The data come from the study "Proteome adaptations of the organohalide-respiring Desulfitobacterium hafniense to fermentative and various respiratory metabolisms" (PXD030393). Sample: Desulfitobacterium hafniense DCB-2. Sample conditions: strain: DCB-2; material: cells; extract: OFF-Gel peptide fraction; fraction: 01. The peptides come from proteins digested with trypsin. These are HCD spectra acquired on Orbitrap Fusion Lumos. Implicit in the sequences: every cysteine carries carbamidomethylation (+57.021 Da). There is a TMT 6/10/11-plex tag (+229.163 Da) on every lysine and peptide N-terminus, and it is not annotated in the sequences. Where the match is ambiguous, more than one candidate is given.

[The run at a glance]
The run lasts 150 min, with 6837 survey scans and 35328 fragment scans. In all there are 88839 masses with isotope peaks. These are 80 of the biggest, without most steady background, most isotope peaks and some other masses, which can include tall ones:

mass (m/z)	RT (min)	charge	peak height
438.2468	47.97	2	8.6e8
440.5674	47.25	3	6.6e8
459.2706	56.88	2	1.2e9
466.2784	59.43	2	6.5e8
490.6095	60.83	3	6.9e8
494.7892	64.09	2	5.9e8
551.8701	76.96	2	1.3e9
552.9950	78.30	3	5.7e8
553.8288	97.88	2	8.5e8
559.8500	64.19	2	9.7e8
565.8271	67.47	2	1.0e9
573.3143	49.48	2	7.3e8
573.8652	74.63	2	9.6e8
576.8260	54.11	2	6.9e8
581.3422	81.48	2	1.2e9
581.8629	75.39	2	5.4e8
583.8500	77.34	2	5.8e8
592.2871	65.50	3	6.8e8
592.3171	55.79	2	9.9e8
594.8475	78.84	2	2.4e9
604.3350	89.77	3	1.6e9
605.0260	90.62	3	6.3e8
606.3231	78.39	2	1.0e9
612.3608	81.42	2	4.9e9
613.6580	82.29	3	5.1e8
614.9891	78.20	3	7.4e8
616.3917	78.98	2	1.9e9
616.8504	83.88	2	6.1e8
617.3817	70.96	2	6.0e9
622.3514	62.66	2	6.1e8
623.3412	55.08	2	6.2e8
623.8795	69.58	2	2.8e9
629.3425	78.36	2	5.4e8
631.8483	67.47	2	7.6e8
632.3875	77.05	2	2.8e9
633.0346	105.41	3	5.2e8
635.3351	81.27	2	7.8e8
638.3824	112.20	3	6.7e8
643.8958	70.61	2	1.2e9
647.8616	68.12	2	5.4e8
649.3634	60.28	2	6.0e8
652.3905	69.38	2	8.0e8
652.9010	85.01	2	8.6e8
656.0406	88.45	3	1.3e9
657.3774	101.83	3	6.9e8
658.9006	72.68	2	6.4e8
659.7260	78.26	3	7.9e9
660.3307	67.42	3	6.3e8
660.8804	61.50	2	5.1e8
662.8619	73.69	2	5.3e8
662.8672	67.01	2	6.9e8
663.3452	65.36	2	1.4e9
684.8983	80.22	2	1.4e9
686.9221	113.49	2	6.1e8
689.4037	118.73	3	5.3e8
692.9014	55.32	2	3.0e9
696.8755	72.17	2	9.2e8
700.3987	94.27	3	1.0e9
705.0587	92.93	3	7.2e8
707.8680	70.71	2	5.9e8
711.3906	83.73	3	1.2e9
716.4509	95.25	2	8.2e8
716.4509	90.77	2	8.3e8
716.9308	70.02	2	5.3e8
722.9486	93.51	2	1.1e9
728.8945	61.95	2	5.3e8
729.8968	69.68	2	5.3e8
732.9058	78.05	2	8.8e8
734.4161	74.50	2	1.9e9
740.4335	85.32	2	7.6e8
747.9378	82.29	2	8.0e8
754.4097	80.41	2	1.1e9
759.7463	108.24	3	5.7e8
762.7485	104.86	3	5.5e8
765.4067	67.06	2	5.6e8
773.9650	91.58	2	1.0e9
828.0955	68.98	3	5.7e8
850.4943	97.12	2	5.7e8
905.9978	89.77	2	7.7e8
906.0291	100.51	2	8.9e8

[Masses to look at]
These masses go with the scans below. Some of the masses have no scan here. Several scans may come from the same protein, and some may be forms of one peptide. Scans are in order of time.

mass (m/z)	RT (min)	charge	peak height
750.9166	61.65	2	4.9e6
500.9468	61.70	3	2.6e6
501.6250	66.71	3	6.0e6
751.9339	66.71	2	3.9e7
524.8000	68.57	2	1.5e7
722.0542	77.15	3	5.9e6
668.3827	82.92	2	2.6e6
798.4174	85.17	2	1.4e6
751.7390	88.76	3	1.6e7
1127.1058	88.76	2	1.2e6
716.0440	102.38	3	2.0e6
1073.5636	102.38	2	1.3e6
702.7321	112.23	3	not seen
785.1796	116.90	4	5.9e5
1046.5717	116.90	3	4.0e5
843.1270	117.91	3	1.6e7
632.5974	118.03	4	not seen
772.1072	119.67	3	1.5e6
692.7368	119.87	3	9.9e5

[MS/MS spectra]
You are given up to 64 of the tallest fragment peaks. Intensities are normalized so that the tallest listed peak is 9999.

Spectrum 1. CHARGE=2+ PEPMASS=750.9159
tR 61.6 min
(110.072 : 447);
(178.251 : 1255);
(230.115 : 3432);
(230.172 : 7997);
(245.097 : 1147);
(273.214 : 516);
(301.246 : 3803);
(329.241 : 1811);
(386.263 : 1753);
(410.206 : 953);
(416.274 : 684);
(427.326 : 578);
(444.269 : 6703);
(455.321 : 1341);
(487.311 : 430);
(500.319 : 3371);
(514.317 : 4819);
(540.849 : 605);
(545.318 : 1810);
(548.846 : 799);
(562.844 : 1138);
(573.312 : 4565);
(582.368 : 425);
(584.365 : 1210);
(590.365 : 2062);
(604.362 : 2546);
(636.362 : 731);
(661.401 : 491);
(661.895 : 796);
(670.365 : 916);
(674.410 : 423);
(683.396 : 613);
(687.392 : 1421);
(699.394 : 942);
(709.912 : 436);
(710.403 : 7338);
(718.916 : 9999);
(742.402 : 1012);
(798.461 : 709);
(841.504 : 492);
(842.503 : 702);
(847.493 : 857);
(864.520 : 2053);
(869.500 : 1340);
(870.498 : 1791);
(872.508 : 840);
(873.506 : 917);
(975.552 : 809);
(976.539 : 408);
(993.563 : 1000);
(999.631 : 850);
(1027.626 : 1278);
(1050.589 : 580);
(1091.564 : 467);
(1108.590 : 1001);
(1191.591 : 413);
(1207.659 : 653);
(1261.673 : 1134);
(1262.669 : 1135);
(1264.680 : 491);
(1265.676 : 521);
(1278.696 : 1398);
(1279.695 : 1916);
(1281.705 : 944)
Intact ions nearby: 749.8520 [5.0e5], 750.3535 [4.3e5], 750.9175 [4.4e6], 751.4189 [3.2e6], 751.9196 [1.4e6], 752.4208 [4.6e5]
Putative IDs:
  VDEPKPM(ox)PN (prob. 0.99)
Peaks accounted for: [(230.115, "y2"), (230.172, "tag ion"), (301.246, "a1"), (329.241, "b1"), (410.206, "y4-64"), (416.274, "a2"), (444.269, "b2"), (514.317, "b5^2"), (545.318, "a3"), (562.844, "b6^2"), (573.312, "b3"), (584.365, "int. EPK"), (636.362, "b7^2"), (670.365, "b4"), (699.394, "int. DEPK"), (718.916, "parent-64^2"), (742.402, "parent-17^2"), (864.520, "y6-64"), (993.563, "y7-64"), (999.631, "a5"), (1027.626, "b5"), (1108.590, "y8-64")]

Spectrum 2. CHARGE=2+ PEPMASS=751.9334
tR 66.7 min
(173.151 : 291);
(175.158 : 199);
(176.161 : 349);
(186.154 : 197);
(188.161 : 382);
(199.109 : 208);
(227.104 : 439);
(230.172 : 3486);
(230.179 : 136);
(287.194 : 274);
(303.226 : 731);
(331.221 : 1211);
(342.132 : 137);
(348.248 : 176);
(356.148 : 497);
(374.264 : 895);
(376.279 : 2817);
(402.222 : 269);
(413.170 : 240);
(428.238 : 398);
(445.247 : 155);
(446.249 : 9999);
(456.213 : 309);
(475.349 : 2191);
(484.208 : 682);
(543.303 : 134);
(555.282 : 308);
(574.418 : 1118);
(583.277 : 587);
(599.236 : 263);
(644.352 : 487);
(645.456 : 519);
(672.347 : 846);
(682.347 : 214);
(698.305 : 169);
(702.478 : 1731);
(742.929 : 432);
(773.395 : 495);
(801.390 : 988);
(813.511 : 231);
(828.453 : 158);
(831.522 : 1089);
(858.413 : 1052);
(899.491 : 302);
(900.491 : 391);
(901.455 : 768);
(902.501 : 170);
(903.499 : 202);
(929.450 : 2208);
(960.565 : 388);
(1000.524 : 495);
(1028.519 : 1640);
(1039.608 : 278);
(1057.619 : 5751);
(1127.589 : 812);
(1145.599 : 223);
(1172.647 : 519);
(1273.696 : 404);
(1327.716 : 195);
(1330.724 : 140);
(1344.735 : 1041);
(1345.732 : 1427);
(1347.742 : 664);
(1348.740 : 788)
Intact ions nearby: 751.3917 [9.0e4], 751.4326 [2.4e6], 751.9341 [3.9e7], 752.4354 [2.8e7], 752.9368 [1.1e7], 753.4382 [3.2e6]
Putative IDs:
  TDPEEGAVVK (prob. 0.99)
Peaks accounted for: [(199.109, "int. PE-28"), (227.104, "int. PE"), (230.172, "tag ion"), (303.226, "a1"), (331.221, "b1"), (342.132, "int. DPE"), (356.148, "int. PEE"), (376.279, "y1"), (413.170, "int. PEEG"), (428.238, "b2-18"), (446.249, "b2"), (475.349, "y2"), (484.208, "int. PEEGA"), (543.303, "b3"), (574.418, "y3"), (583.277, "int. PEEGAV"), (644.352, "a4"), (645.456, "y4"), (672.347, "b4"), (702.478, "y5"), (742.929, "parent-18^2"), (773.395, "a5"), (801.390, "b5"), (813.511, "y6-18"), (831.522, "y6"), (858.413, "b6"), (901.455, "a7"), (929.450, "b7"), (960.565, "y7"), (1000.524, "a8"), (1028.519, "b8"), (1039.608, "y8-18"), (1057.619, "y8"), (1127.589, "b9"), (1172.647, "y9")]

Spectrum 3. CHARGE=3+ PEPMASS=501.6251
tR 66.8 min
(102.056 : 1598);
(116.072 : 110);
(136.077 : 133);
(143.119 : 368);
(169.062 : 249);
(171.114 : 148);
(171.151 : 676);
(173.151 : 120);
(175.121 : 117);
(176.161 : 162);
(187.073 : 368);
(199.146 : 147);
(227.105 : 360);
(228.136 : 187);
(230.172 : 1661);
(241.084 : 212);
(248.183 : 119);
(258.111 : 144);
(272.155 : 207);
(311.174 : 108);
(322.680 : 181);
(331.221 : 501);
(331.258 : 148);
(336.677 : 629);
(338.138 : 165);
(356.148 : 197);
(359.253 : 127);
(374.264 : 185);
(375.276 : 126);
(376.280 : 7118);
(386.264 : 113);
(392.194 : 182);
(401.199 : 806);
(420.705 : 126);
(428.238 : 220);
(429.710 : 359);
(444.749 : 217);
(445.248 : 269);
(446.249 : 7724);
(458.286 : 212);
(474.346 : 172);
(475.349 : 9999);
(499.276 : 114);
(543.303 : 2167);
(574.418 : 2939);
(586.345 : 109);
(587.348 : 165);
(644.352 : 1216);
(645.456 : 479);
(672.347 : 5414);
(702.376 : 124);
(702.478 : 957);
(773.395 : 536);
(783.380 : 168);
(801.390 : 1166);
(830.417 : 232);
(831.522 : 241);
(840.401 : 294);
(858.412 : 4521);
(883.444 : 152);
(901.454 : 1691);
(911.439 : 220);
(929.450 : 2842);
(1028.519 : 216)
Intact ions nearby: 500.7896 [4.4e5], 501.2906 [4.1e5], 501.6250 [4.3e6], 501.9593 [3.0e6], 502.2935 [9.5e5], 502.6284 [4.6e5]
Same neutral mass as scan 2, in a different charge state and at about the same time. The peaks in common include that scan's b7, b8, y1, y2, y3, y4, y5 and y6.
Putative IDs:
  TDPEEGAVVK (prob. 0.99)
Peaks accounted for: [(102.056, "imm. E"), (143.119, "int. AV-28"), (169.062, "int. EG-18"), (171.114, "int. AV"), (171.151, "int. VV-28"), (187.073, "int. EG"), (199.146, "int. VV"), (227.105, "int. PE"), (228.136, "int. GAV"), (230.172, "tag ion"), (258.111, "int. EGA"), (331.221, "b1"), (338.138, "int. PEE-18"), (356.148, "int. PEE"), (359.253, "y1-17"), (376.280, "y1"), (428.238, "b2-18"), (446.249, "b2"), (475.349, "y2"), (543.303, "b3"), (574.418, "y3"), (644.352, "a4"), (645.456, "y4"), (672.347, "b4"), (702.478, "y5"), (773.395, "a5"), (783.380, "b5-18"), (801.390, "b5"), (830.417, "a6"), (831.522, "y6"), (840.401, "b6-18"), (858.412, "b6"), (901.454, "a7"), (911.439, "b7-18"), (929.450, "b7"), (1028.519, "b8")]

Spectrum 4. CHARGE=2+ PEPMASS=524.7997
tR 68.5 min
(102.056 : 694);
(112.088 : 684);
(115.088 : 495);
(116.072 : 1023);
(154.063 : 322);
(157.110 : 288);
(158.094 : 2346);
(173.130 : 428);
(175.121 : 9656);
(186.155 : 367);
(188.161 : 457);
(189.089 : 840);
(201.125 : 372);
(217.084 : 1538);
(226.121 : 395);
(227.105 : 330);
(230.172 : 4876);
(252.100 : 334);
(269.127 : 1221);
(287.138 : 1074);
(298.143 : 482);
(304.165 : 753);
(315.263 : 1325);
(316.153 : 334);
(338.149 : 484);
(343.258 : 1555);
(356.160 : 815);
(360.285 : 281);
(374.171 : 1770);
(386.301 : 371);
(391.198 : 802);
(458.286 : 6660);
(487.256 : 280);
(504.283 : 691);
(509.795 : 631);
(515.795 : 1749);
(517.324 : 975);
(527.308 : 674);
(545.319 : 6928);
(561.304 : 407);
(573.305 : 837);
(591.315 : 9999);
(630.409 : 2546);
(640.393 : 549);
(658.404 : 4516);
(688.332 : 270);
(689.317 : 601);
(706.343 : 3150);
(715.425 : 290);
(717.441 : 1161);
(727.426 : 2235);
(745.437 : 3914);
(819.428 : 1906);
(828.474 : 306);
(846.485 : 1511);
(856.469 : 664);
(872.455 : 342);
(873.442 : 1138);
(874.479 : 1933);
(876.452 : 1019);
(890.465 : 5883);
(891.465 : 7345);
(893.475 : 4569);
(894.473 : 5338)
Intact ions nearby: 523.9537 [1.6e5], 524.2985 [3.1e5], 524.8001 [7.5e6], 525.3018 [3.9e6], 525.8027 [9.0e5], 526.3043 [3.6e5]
Putative IDs:
  LDSLSER (prob. 0.99)
Peaks accounted for: [(102.056, "imm. E"), (112.088, "imm. R-17"), (157.110, "y1-18"), (158.094, "y1-17"), (173.130, "int. SL-28"), (175.121, "y1"), (189.089, "int. SE-28"), (201.125, "int. SL"), (217.084, "int. SE"), (230.172, "tag ion"), (287.138, "y2-17"), (298.143, "int. DSL-18"), (304.165, "y2"), (315.263, "a1"), (316.153, "int. DSL"), (343.258, "b1"), (374.171, "y3-17"), (391.198, "y3"), (458.286, "b2"), (487.256, "y4-17"), (504.283, "y4"), (515.795, "parent-18^2"), (517.324, "a3"), (527.308, "b3-18"), (545.319, "b3"), (573.305, "y5-18"), (591.315, "y5"), (630.409, "a4"), (640.393, "b4-18"), (658.404, "b4"), (688.332, "y6-18"), (689.317, "y6-17"), (706.343, "y6"), (717.441, "a5"), (727.426, "b5-18"), (745.437, "b5"), (846.485, "a6"), (856.469, "b6-18"), (874.479, "b6")]

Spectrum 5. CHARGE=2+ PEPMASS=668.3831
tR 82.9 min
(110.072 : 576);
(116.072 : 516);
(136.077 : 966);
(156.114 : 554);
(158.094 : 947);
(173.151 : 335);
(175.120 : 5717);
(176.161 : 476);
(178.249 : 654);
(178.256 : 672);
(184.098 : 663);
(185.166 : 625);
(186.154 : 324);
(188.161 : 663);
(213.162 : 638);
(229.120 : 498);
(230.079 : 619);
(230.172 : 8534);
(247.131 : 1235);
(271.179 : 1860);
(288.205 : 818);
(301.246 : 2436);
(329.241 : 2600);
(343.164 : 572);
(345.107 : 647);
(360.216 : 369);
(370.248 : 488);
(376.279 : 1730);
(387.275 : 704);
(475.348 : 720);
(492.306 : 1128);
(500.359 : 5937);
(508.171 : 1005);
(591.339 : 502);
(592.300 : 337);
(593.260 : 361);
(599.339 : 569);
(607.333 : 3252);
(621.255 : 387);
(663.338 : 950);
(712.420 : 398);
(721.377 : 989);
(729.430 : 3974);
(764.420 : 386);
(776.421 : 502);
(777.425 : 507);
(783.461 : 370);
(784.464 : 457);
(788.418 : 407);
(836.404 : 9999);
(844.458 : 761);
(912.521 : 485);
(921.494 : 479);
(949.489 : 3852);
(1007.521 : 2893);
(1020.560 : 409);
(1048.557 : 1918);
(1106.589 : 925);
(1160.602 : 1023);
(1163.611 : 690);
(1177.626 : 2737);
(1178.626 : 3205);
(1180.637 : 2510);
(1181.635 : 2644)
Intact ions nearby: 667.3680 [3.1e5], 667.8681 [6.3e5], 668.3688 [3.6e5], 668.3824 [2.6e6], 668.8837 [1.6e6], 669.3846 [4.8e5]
Putative IDs:
  VYDNDLVIR (prob. 0.99)
Peaks accounted for: [(136.077, "imm. Y"), (158.094, "y1-17"), (175.120, "y1"), (185.166, "int. LV-28"), (213.162, "int. LV"), (229.120, "int. DL"), (230.079, "int. DN"), (230.172, "tag ion"), (271.179, "y2-17"), (288.205, "y2"), (301.246, "a1"), (329.241, "b1"), (343.164, "int. NDL"), (345.107, "int. DND"), (370.248, "y3-17"), (387.275, "y3"), (492.306, "b2"), (500.359, "y4"), (508.171, "int. YDND"), (607.333, "b3"), (721.377, "b4"), (729.430, "y6"), (836.404, "b5"), (844.458, "y7"), (921.494, "a6"), (949.489, "b6"), (1007.521, "y8"), (1020.560, "a7"), (1048.557, "b7")]

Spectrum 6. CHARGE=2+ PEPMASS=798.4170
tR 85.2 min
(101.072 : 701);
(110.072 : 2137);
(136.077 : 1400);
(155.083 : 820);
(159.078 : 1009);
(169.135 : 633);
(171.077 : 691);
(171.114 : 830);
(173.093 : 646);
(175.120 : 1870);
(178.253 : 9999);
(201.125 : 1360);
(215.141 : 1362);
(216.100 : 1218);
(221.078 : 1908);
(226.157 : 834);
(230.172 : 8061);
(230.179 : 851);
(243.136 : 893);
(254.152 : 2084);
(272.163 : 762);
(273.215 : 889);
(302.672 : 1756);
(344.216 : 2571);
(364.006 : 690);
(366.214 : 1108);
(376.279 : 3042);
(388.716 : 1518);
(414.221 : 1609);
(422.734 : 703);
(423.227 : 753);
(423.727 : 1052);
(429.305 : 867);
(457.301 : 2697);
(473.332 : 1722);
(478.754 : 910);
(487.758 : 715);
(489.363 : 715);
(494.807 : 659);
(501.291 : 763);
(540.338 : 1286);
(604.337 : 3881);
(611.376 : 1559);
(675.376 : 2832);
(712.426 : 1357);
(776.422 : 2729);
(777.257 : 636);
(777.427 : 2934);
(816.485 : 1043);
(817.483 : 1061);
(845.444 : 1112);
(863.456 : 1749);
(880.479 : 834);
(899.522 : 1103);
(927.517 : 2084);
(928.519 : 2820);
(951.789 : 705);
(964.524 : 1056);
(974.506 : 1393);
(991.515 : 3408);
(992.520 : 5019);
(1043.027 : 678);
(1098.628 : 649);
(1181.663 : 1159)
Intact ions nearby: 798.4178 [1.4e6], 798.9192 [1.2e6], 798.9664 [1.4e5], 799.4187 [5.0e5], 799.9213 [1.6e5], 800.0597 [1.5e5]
Putative IDs: not identified

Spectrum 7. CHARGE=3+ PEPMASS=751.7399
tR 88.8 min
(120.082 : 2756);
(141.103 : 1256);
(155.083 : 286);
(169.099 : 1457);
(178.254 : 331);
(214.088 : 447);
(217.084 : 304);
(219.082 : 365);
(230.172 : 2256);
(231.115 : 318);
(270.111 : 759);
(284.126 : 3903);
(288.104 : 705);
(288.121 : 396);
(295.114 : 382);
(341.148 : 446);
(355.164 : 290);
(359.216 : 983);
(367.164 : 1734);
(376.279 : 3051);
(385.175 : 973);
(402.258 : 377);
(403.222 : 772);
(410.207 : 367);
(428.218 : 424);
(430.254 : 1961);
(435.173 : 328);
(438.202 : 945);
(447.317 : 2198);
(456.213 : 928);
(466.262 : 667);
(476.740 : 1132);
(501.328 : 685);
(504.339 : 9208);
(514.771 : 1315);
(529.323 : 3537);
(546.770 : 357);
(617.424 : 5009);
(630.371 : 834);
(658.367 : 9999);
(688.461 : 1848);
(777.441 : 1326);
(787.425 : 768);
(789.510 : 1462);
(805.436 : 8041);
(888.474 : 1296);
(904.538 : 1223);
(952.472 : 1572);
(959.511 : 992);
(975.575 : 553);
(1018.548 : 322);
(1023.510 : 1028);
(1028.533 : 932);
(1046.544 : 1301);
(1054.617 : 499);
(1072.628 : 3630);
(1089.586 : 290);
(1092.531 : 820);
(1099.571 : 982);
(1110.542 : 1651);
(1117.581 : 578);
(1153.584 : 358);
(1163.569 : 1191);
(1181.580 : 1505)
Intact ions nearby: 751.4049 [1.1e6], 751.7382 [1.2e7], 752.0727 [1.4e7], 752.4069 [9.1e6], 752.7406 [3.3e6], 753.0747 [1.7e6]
Putative IDs:
  EAVEFM(ox)ASAPADTALGAK (prob. 0.99)
Peaks accounted for: [(120.082, "imm. F"), (141.103, "int. AP-28"), (169.099, "int. AP"), (217.084, "int. DT"), (219.082, "int. M(ox)A"), (230.172, "tag ion"), (270.111, "int. ADT-18"), (284.126, "int. PAD"), (288.121, "int. ADT"), (295.114, "int. FM(ox)"), (355.164, "int. APAD"), (359.216, "b1"), (376.279, "y1"), (385.175, "int. PADT"), (402.258, "a2"), (430.254, "b2"), (447.317, "y2"), (456.213, "int. PADTA"), (501.328, "a3"), (504.339, "y3"), (529.323, "b3"), (617.424, "y4"), (630.371, "a4"), (658.367, "b4"), (688.461, "y5"), (777.441, "a5"), (787.425, "b5-18"), (789.510, "y6"), (805.436, "b5"), (888.474, "b6-64"), (904.538, "y7"), (952.472, "b6"), (959.511, "b7-64"), (975.575, "y8"), (1023.510, "b7"), (1046.544, "b8-64"), (1054.617, "y9-18"), (1072.628, "y9"), (1092.531, "b8-18"), (1110.542, "b8"), (1117.581, "b9-64"), (1153.584, "a9"), (1163.569, "b9-18"), (1181.580, "b9")]

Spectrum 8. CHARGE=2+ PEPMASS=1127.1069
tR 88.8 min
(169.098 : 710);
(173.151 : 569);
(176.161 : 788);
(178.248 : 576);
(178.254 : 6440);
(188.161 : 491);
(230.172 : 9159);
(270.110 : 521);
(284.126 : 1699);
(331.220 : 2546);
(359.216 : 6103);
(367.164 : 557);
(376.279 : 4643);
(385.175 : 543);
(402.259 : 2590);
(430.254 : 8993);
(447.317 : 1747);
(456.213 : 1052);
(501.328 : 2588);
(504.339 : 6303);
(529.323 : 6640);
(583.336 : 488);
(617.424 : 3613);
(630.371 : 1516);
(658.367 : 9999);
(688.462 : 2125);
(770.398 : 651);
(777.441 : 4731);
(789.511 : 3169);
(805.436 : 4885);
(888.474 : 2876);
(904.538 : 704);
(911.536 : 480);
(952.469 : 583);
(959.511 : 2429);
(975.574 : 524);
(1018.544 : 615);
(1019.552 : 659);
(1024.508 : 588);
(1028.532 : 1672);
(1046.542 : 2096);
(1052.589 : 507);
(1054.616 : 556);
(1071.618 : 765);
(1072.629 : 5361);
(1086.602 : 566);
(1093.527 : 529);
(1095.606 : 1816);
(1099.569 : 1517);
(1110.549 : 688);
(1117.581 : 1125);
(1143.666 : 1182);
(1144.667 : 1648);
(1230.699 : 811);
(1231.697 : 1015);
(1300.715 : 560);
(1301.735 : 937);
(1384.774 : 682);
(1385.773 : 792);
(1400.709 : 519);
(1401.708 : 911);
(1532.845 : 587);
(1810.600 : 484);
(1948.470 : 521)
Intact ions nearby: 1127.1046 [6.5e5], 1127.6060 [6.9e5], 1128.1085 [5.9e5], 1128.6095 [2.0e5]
The same neutral mass as scan 7, in a different charge state and at about the same time. Recurring here: that scan's y2, y3, y4, y5, y6, y7, y8 and y9.
Putative IDs:
  EAVEFM(ox)ASAPADTALGAK (prob. 0.99)
Peaks accounted for: [(169.098, "int. AP"), (230.172, "tag ion"), (284.126, "int. PAD"), (331.220, "a1"), (359.216, "b1"), (376.279, "y1"), (385.175, "int. PADT"), (402.259, "a2"), (430.254, "b2"), (447.317, "y2"), (456.213, "int. PADTA"), (501.328, "a3"), (504.339, "y3"), (529.323, "b3"), (617.424, "y4"), (630.371, "a4"), (658.367, "b4"), (688.462, "y5"), (777.441, "a5"), (789.511, "y6"), (805.436, "b5"), (888.474, "b6-64"), (904.538, "y7"), (952.469, "b6"), (959.511, "b7-64"), (975.574, "y8"), (1046.542, "b8-64"), (1054.616, "y9-18"), (1072.629, "y9"), (1110.549, "b8"), (1117.581, "b9-64"), (1143.666, "y10"), (1144.667, "y10+i"), (1230.699, "y11"), (1231.697, "y11+i"), (1301.735, "y12"), (1384.774, "y13-64"), (1385.773, "y13-64+i"), (1400.709, "b12-64")]

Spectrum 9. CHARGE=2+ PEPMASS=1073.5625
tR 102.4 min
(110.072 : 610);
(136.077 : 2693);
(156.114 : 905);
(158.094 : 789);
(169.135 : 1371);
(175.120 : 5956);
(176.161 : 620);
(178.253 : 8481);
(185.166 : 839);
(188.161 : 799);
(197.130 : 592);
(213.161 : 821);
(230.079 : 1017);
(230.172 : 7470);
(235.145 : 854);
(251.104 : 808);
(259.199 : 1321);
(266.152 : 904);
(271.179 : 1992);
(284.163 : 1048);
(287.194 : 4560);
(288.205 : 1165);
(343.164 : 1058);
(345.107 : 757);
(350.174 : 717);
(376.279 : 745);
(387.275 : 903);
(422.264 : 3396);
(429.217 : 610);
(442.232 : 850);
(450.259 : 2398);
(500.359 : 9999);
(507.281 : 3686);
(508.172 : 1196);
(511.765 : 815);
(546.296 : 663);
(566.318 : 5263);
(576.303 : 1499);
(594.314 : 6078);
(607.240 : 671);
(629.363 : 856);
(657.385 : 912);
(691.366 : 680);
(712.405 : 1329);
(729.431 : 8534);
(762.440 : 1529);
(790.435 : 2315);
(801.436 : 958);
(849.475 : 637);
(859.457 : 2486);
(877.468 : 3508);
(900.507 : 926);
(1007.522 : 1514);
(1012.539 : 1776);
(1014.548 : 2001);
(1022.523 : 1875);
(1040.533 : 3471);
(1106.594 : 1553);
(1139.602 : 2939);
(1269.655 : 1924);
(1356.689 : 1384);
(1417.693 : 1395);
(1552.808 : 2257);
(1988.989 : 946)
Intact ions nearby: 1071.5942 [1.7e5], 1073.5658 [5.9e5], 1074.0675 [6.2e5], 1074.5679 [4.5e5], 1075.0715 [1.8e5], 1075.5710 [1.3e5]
Against scan 5, this peptide measures about 810.36 Da heavier. Recurring here: scan 5's y1, y2, y3, y4, y6 and y8. Shifted by that mass: scan 5's b1 to 1139.602 (b9 here), b3 to 1417.693 (b11 here).
Putative IDs:
  GYGSPVSYVYDNDLVIR (prob. 0.99)
Peaks accounted for: [(136.077, "imm. Y"), (158.094, "y1-17"), (169.135, "int. PV-28"), (175.120, "y1"), (185.166, "int. LV-28"), (197.130, "int. PV"), (213.161, "int. LV"), (230.079, "int. DN"), (230.172, "tag ion"), (251.104, "int. SY"), (259.199, "a1"), (266.152, "int. SPV-18"), (271.179, "y2-17"), (284.163, "int. SPV"), (287.194, "b1"), (288.205, "y2"), (343.164, "int. NDL"), (345.107, "int. DND"), (350.174, "int. VSY"), (387.275, "y3"), (422.264, "a2"), (442.232, "int. NDLV"), (450.259, "b2"), (500.359, "y4"), (507.281, "b3"), (508.172, "int. YDND"), (546.296, "int. PVSYV"), (566.318, "a4"), (576.303, "b4-18"), (594.314, "b4"), (691.366, "b5"), (712.405, "y6-17"), (729.431, "y6"), (762.440, "a6"), (790.435, "b6"), (849.475, "a7"), (859.457, "b7-18"), (877.468, "b7"), (1007.522, "y8"), (1012.539, "a8"), (1022.523, "b8-18"), (1040.533, "b8"), (1106.594, "y9"), (1139.602, "b9"), (1269.655, "y10"), (1356.689, "y11"), (1417.693, "b11"), (1552.808, "y13")]

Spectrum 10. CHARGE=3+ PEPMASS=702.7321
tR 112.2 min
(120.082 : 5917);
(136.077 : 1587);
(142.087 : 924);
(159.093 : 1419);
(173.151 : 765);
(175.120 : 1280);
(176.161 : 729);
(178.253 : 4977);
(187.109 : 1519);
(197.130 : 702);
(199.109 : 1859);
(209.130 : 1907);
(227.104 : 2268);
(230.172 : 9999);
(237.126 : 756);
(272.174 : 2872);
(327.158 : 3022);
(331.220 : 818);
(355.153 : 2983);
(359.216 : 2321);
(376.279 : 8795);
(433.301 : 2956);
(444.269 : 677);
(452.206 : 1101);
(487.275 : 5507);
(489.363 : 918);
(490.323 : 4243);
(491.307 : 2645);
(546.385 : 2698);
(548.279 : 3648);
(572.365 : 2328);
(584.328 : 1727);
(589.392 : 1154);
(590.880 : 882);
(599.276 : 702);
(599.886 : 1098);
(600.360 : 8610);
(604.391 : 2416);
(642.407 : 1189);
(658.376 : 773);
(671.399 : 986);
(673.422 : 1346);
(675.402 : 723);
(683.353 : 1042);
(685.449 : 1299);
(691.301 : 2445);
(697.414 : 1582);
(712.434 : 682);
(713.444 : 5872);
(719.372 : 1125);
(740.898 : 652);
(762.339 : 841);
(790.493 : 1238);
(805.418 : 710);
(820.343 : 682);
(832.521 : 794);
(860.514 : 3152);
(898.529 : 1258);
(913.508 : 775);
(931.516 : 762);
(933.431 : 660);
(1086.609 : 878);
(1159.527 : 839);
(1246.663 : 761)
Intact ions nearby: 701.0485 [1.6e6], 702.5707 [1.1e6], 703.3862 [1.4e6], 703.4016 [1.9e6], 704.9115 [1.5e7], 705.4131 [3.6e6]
Putative IDs:
  EPQIFSVTDWQGLK (prob. 0.95)
Peaks accounted for: [(120.082, "imm. F"), (159.093, "imm. W"), (230.172, "tag ion"), (331.220, "a1"), (359.216, "b1"), (376.279, "y1"), (489.363, "y2"), (546.385, "y3"), (584.328, "b3"), (697.414, "b4"), (913.508, "b6-18"), (931.516, "b6"), (1246.663, "b9")]

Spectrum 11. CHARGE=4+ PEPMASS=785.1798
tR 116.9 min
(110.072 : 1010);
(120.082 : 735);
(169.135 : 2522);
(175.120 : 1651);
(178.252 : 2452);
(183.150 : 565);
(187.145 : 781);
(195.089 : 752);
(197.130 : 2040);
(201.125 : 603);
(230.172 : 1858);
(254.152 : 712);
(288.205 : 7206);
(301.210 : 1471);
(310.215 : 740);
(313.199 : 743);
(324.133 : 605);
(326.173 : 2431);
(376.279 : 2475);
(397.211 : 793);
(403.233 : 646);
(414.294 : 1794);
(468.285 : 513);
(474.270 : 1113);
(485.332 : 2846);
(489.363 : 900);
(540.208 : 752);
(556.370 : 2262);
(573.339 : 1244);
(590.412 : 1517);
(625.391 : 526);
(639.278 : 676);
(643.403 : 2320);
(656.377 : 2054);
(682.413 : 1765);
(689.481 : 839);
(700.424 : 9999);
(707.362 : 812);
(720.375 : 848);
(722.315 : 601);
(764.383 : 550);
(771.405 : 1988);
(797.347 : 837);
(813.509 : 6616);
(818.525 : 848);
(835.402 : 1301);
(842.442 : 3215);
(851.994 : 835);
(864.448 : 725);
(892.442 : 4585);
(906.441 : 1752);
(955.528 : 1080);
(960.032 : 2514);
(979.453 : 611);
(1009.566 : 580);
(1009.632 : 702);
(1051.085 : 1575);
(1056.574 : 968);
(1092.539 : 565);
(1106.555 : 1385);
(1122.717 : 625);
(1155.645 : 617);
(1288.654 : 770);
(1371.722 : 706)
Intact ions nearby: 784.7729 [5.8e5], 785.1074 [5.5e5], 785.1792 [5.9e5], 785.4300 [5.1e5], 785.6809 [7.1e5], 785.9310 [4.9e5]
Putative IDs:
  AIAASGIPVISAVGHETDVTIADM(ox)VADLR (prob. 0.99)
Peaks accounted for: [(110.072, "imm. H"), (169.135, "int. PV-28"), (175.120, "y1"), (195.089, "int. GH"), (197.130, "int. PV"), (201.125, "int. IS"), (230.172, "tag ion"), (288.205, "y2"), (301.210, "b1"), (310.215, "int. IPV"), (324.133, "int. GHE"), (403.233, "y3"), (414.294, "b2"), (468.285, "int. PVISA"), (474.270, "y4"), (485.332, "b3"), (556.370, "b4"), (573.339, "y5"), (625.391, "b5-18"), (643.403, "b5"), (656.377, "y6-64"), (682.413, "b6-18"), (700.424, "b6"), (720.375, "y6"), (771.405, "y7-64"), (813.509, "b7"), (835.402, "y7"), (842.442, "y8-64"), (851.994, "b16^2"), (906.441, "y8"), (955.528, "y9-64"), (960.032, "b18^2"), (1009.566, "b19^2"), (1009.632, "b9"), (1051.085, "b20-18^2"), (1056.574, "y10-64"), (1122.717, "b10"), (1155.645, "y11-64"), (1371.722, "y13-64")]

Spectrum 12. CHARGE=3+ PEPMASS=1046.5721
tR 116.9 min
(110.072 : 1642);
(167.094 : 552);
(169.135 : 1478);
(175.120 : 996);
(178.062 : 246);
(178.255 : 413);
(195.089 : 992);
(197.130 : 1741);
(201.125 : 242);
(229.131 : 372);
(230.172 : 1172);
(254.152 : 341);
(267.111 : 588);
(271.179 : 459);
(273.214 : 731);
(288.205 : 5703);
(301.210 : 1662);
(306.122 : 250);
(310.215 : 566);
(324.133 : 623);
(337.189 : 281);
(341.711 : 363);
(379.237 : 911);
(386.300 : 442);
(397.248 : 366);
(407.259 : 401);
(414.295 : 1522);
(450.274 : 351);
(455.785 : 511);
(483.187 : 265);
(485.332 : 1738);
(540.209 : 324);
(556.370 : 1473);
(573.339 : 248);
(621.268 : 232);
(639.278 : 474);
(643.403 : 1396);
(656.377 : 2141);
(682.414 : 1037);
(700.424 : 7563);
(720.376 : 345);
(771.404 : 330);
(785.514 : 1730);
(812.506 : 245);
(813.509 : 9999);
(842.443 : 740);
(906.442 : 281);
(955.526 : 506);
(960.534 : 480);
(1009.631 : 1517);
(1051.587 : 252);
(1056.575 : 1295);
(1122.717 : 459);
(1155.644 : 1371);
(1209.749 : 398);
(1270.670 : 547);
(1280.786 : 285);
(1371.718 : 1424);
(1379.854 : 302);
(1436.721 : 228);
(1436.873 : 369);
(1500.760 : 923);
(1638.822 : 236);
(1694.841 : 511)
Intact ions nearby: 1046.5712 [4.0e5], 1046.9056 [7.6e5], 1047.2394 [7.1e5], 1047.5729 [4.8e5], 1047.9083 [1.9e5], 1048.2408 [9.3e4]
The same neutral mass as scan 11, in a different charge state and at about the same time. Recurring here: that scan's b7, b9, b10, y1, y2, y5, y6 and y8.
Putative IDs:
  AIAASGIPVISAVGHETDVTIADM(ox)VADLR (prob. 0.99)
Peaks accounted for: [(110.072, "imm. H"), (167.094, "int. GH-28"), (169.135, "int. PV-28"), (175.120, "y1"), (195.089, "int. GH"), (197.130, "int. PV"), (201.125, "int. IS"), (230.172, "tag ion"), (267.111, "int. HE"), (271.179, "y2-17"), (273.214, "a1"), (288.205, "y2"), (301.210, "b1"), (306.122, "int. GHE-18"), (310.215, "int. IPV"), (324.133, "int. GHE"), (386.300, "a2"), (397.248, "int. PVIS"), (414.295, "b2"), (483.187, "int. HETD"), (485.332, "b3"), (556.370, "b4"), (573.339, "y5"), (643.403, "b5"), (656.377, "y6-64"), (682.414, "b6-18"), (700.424, "b6"), (720.376, "y6"), (771.404, "y7-64"), (785.514, "a7"), (813.509, "b7"), (842.443, "y8-64"), (906.442, "y8"), (955.526, "y9-64"), (1009.631, "b9"), (1056.575, "y10-64"), (1122.717, "b10"), (1155.644, "y11-64"), (1209.749, "b11"), (1270.670, "y12-64"), (1280.786, "b12"), (1371.718, "y13-64"), (1379.854, "b13"), (1436.873, "b14"), (1500.760, "y14-64"), (1694.841, "y16-64")]

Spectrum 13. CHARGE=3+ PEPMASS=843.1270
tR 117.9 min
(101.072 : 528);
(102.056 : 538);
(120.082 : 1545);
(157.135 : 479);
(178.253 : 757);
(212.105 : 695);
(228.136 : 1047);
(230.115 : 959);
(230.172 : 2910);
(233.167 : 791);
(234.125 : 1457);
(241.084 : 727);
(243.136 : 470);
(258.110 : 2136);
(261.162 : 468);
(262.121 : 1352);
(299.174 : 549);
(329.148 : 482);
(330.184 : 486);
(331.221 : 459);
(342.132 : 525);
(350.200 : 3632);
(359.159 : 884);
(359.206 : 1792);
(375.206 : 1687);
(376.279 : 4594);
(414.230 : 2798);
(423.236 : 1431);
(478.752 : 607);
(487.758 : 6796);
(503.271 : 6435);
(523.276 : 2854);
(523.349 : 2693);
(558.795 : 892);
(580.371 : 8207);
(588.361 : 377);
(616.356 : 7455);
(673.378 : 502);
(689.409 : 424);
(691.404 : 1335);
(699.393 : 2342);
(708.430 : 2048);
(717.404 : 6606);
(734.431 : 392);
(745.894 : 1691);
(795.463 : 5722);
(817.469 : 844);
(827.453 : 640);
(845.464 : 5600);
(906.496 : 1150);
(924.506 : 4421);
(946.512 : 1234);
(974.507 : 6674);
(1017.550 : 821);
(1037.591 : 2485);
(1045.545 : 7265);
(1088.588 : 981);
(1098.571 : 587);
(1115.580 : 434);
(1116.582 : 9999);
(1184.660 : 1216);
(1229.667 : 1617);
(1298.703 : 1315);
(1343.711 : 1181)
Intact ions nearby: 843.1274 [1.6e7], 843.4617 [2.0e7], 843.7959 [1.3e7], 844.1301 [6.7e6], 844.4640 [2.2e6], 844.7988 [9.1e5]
Putative IDs:
  TGDITQEAAINFLESQGFK (prob. 0.99)
Peaks accounted for: [(101.072, "imm. Q"), (102.056, "imm. E"), (120.082, "imm. F"), (212.105, "int. TQ-18"), (228.136, "int. IN"), (230.115, "int. TQ"), (230.172, "tag ion"), (233.167, "int. FL-28"), (234.125, "int. NF-28"), (243.136, "int. LE"), (258.110, "int. QE"), (261.162, "int. FL"), (262.121, "int. NF"), (299.174, "int. AIN"), (329.148, "int. QEA"), (331.221, "b1"), (359.159, "int. TQE"), (375.206, "int. INF"), (376.279, "y1"), (503.271, "b3"), (523.349, "y2"), (580.371, "y3"), (588.361, "a4"), (616.356, "b4"), (689.409, "a5"), (691.404, "y4-17"), (699.393, "b5-18"), (708.430, "y4"), (717.404, "b5"), (795.463, "y5"), (817.469, "a6"), (827.453, "b6-18"), (845.464, "b6"), (906.496, "y6-18"), (924.506, "y6"), (946.512, "a7"), (974.507, "b7"), (1017.550, "a8"), (1037.591, "y7"), (1045.545, "b8"), (1088.588, "a9"), (1098.571, "b9-18"), (1116.582, "b9"), (1184.660, "y8"), (1229.667, "b10"), (1298.703, "y9"), (1343.711, "b11")]

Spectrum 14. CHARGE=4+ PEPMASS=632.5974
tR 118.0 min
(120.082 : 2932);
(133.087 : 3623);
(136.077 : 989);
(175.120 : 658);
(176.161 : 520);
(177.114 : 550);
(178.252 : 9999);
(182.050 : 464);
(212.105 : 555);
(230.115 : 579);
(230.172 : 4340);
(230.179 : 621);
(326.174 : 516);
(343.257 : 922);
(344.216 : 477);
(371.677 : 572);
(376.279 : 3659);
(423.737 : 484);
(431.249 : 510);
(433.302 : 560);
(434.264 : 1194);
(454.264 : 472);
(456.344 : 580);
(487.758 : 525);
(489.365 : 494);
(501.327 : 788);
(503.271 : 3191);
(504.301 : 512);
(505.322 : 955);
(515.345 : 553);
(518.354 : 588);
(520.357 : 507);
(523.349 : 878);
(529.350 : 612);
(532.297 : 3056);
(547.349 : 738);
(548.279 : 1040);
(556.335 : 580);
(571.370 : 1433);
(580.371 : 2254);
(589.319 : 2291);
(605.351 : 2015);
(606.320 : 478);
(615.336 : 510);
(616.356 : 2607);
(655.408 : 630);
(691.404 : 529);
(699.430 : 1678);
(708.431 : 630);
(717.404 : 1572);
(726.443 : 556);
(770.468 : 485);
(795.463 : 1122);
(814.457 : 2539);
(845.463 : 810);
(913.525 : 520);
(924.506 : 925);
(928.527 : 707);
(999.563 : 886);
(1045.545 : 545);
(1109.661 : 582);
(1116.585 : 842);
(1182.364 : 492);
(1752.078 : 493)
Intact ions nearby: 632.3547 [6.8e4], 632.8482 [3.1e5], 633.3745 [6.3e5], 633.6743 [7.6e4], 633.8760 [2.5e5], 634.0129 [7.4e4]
Same neutral mass as scan 13, at another charge and at about the same time. The peaks in common include scan 13's b8, b9, y1, y2, y3, y4, y5 and y6.
Putative IDs:
  TGDITQEAAINFLESQGFK (prob. 0.99)
Peaks accounted for: [(120.082, "imm. F"), (230.172, "tag ion"), (376.279, "y1"), (503.271, "b3"), (523.349, "y2"), (580.371, "y3"), (616.356, "b4"), (691.404, "y4-17"), (708.431, "y4"), (717.404, "b5"), (795.463, "y5"), (845.463, "b6"), (924.506, "y6"), (1045.545, "b8"), (1116.585, "b9")]

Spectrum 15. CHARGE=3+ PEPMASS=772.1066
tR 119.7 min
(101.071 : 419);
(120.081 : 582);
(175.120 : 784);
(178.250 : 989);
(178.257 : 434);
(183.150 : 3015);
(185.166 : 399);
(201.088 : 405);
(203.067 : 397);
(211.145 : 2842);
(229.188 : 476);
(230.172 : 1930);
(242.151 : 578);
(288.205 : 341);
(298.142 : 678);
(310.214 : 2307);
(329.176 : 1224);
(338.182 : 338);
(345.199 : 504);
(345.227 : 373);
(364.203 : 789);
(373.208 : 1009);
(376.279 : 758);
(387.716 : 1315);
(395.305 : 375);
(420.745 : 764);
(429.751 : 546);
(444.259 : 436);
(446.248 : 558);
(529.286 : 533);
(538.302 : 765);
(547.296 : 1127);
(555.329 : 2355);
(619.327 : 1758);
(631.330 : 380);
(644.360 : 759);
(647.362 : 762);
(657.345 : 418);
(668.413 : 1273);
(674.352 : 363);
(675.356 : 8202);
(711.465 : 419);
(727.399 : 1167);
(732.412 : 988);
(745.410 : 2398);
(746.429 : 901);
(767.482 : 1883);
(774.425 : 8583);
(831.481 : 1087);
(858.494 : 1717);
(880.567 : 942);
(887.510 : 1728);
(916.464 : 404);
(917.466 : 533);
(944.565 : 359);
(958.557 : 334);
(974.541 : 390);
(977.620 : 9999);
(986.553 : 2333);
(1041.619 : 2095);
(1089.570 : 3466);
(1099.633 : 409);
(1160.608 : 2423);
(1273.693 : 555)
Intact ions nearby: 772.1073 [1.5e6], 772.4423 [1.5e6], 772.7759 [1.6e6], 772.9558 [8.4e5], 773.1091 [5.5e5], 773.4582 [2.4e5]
Putative IDs:
  DTTQVLSDALPIVIPSM(ox)LR (prob. 0.99)
Peaks accounted for: [(101.071, "imm. Q"), (175.120, "y1"), (183.150, "int. LP-28"), (203.067, "int. SD"), (211.145, "int. LP"), (230.172, "tag ion"), (288.205, "y2"), (310.214, "int. PIV"), (345.199, "b1"), (446.248, "b2"), (529.286, "b3-18"), (547.296, "b3"), (555.329, "y5-64"), (619.327, "y5"), (647.362, "a4"), (657.345, "b4-18"), (668.413, "y6-64"), (675.356, "b4"), (732.412, "y6"), (746.429, "a5"), (767.482, "y7-64"), (774.425, "b5"), (831.481, "y7"), (880.567, "y8-64"), (887.510, "b6"), (944.565, "y8"), (974.541, "b7"), (977.620, "y9-64"), (1041.619, "y9"), (1089.570, "b8"), (1160.608, "b9"), (1273.693, "b10")]

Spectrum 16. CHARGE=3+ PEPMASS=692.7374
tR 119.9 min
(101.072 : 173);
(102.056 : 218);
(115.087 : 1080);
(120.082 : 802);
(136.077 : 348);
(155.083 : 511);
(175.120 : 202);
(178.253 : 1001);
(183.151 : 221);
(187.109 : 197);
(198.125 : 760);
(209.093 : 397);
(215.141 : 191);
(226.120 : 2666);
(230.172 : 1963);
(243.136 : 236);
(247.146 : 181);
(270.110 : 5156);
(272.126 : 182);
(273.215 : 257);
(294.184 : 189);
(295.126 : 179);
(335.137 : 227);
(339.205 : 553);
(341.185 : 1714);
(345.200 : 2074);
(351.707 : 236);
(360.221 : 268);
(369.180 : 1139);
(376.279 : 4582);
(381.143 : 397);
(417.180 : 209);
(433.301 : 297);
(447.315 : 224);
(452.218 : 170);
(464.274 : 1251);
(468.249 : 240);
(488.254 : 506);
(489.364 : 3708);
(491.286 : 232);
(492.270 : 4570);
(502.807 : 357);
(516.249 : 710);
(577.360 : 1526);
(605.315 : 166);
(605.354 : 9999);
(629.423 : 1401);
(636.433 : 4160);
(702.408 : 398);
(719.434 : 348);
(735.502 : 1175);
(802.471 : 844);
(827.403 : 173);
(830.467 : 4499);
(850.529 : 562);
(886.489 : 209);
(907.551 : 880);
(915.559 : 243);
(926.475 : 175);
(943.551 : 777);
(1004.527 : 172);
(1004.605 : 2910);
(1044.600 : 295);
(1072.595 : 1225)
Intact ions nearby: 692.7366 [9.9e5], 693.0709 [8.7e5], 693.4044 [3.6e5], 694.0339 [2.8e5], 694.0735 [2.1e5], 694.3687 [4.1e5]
Putative IDs:
  DFLPQLEPGDVFIK (prob. 0.99)
Peaks accounted for: [(101.072, "imm. Q"), (102.056, "imm. E"), (120.082, "imm. F"), (155.083, "int. PG"), (198.125, "int. PQ-28"), (215.141, "int. LE-28"), (226.120, "int. PQ"), (230.172, "tag ion"), (243.136, "int. LE"), (247.146, "int. VF"), (270.110, "int. PGD"), (272.126, "int. GDV"), (339.205, "int. LPQ"), (345.200, "b1"), (369.180, "int. PGDV"), (376.279, "y1"), (464.274, "a2"), (468.249, "int. PQLE"), (489.364, "y2"), (491.286, "y11^3"), (492.270, "b2"), (502.807, "y7^2"), (516.249, "int. PGDVF"), (577.360, "a3"), (605.354, "b3"), (636.433, "y3"), (702.408, "b4"), (735.502, "y4"), (802.471, "a5"), (830.467, "b5"), (850.529, "y5"), (907.551, "y6"), (915.559, "a6"), (943.551, "b6"), (1004.605, "y7"), (1044.600, "a7"), (1072.595, "b7")]

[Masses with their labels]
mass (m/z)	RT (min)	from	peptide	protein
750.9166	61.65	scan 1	VDEPKPM(ox)PN	non-specific serine/threonine protein kinase (B8FS72)
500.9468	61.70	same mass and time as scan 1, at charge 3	VDEPKPM(ox)PN	non-specific serine/threonine protein kinase (B8FS72)
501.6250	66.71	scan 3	TDPEEGAVVK	non-specific serine/threonine protein kinase (B8FS72)
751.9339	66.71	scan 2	TDPEEGAVVK	non-specific serine/threonine protein kinase (B8FS72)
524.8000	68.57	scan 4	LDSLSER	xseA
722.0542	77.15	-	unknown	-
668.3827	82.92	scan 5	VYDNDLVIR	CRISPR-associated protein Cas5 (B8FSK6)
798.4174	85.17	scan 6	unknown	-
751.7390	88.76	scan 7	EAVEFM(ox)ASAPADTALGAK	Uncharacterized protein (B8FXC8)
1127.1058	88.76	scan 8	EAVEFM(ox)ASAPADTALGAK	Uncharacterized protein (B8FXC8)
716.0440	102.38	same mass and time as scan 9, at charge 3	GYGSPVSYVYDNDLVIR	CRISPR-associated protein Cas5 (B8FSK6)
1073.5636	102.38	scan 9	GYGSPVSYVYDNDLVIR	CRISPR-associated protein Cas5 (B8FSK6)
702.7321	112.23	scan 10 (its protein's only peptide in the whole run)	EPQIFSVTDWQGLK	Ribosomal RNA small subunit methyltransferase E (B8FUN1) (rests on one peptide)
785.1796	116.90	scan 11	AIAASGIPVISAVGHETDVTIADM(ox)VADLR	xseA
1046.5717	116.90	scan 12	AIAASGIPVISAVGHETDVTIADM(ox)VADLR	xseA
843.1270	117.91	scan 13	TGDITQEAAINFLESQGFK	non-specific serine/threonine protein kinase (B8FS72)
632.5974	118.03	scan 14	TGDITQEAAINFLESQGFK	non-specific serine/threonine protein kinase (B8FS72)
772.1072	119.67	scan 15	DTTQVLSDALPIVIPSM(ox)LR	CRISPR-associated protein Cas5 (B8FSK6)
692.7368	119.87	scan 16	DFLPQLEPGDVFIK	Uncharacterized protein (B8FXC8)

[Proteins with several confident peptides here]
- Scans 1, 2, 3, 13 and 14: 3 peptides of non-specific serine/threonine protein kinase (Dhaf_3844, B8FS72). These scans cover residues 394-403, 426-444 and 489-497 of its 579 residues.
- Scans 4, 11 and 12: 2 peptides of Exodeoxyribonuclease 7 large subunit (xseA, Q24V00). These scans cover residues 225-253 and 320-326 of its 406 residues.
- Scans 5, 9 and 15: 3 peptides of CRISPR-associated protein Cas5 (Dhaf_2183, B8FSK6). These scans cover residues 169-187 and 193-209 of its 224 residues.
- Scans 7, 8 and 16: 2 peptides of Uncharacterized protein (Dhaf_2823, B8FXC8). These scans cover residues 99-112 and 164-181 of its 250 residues.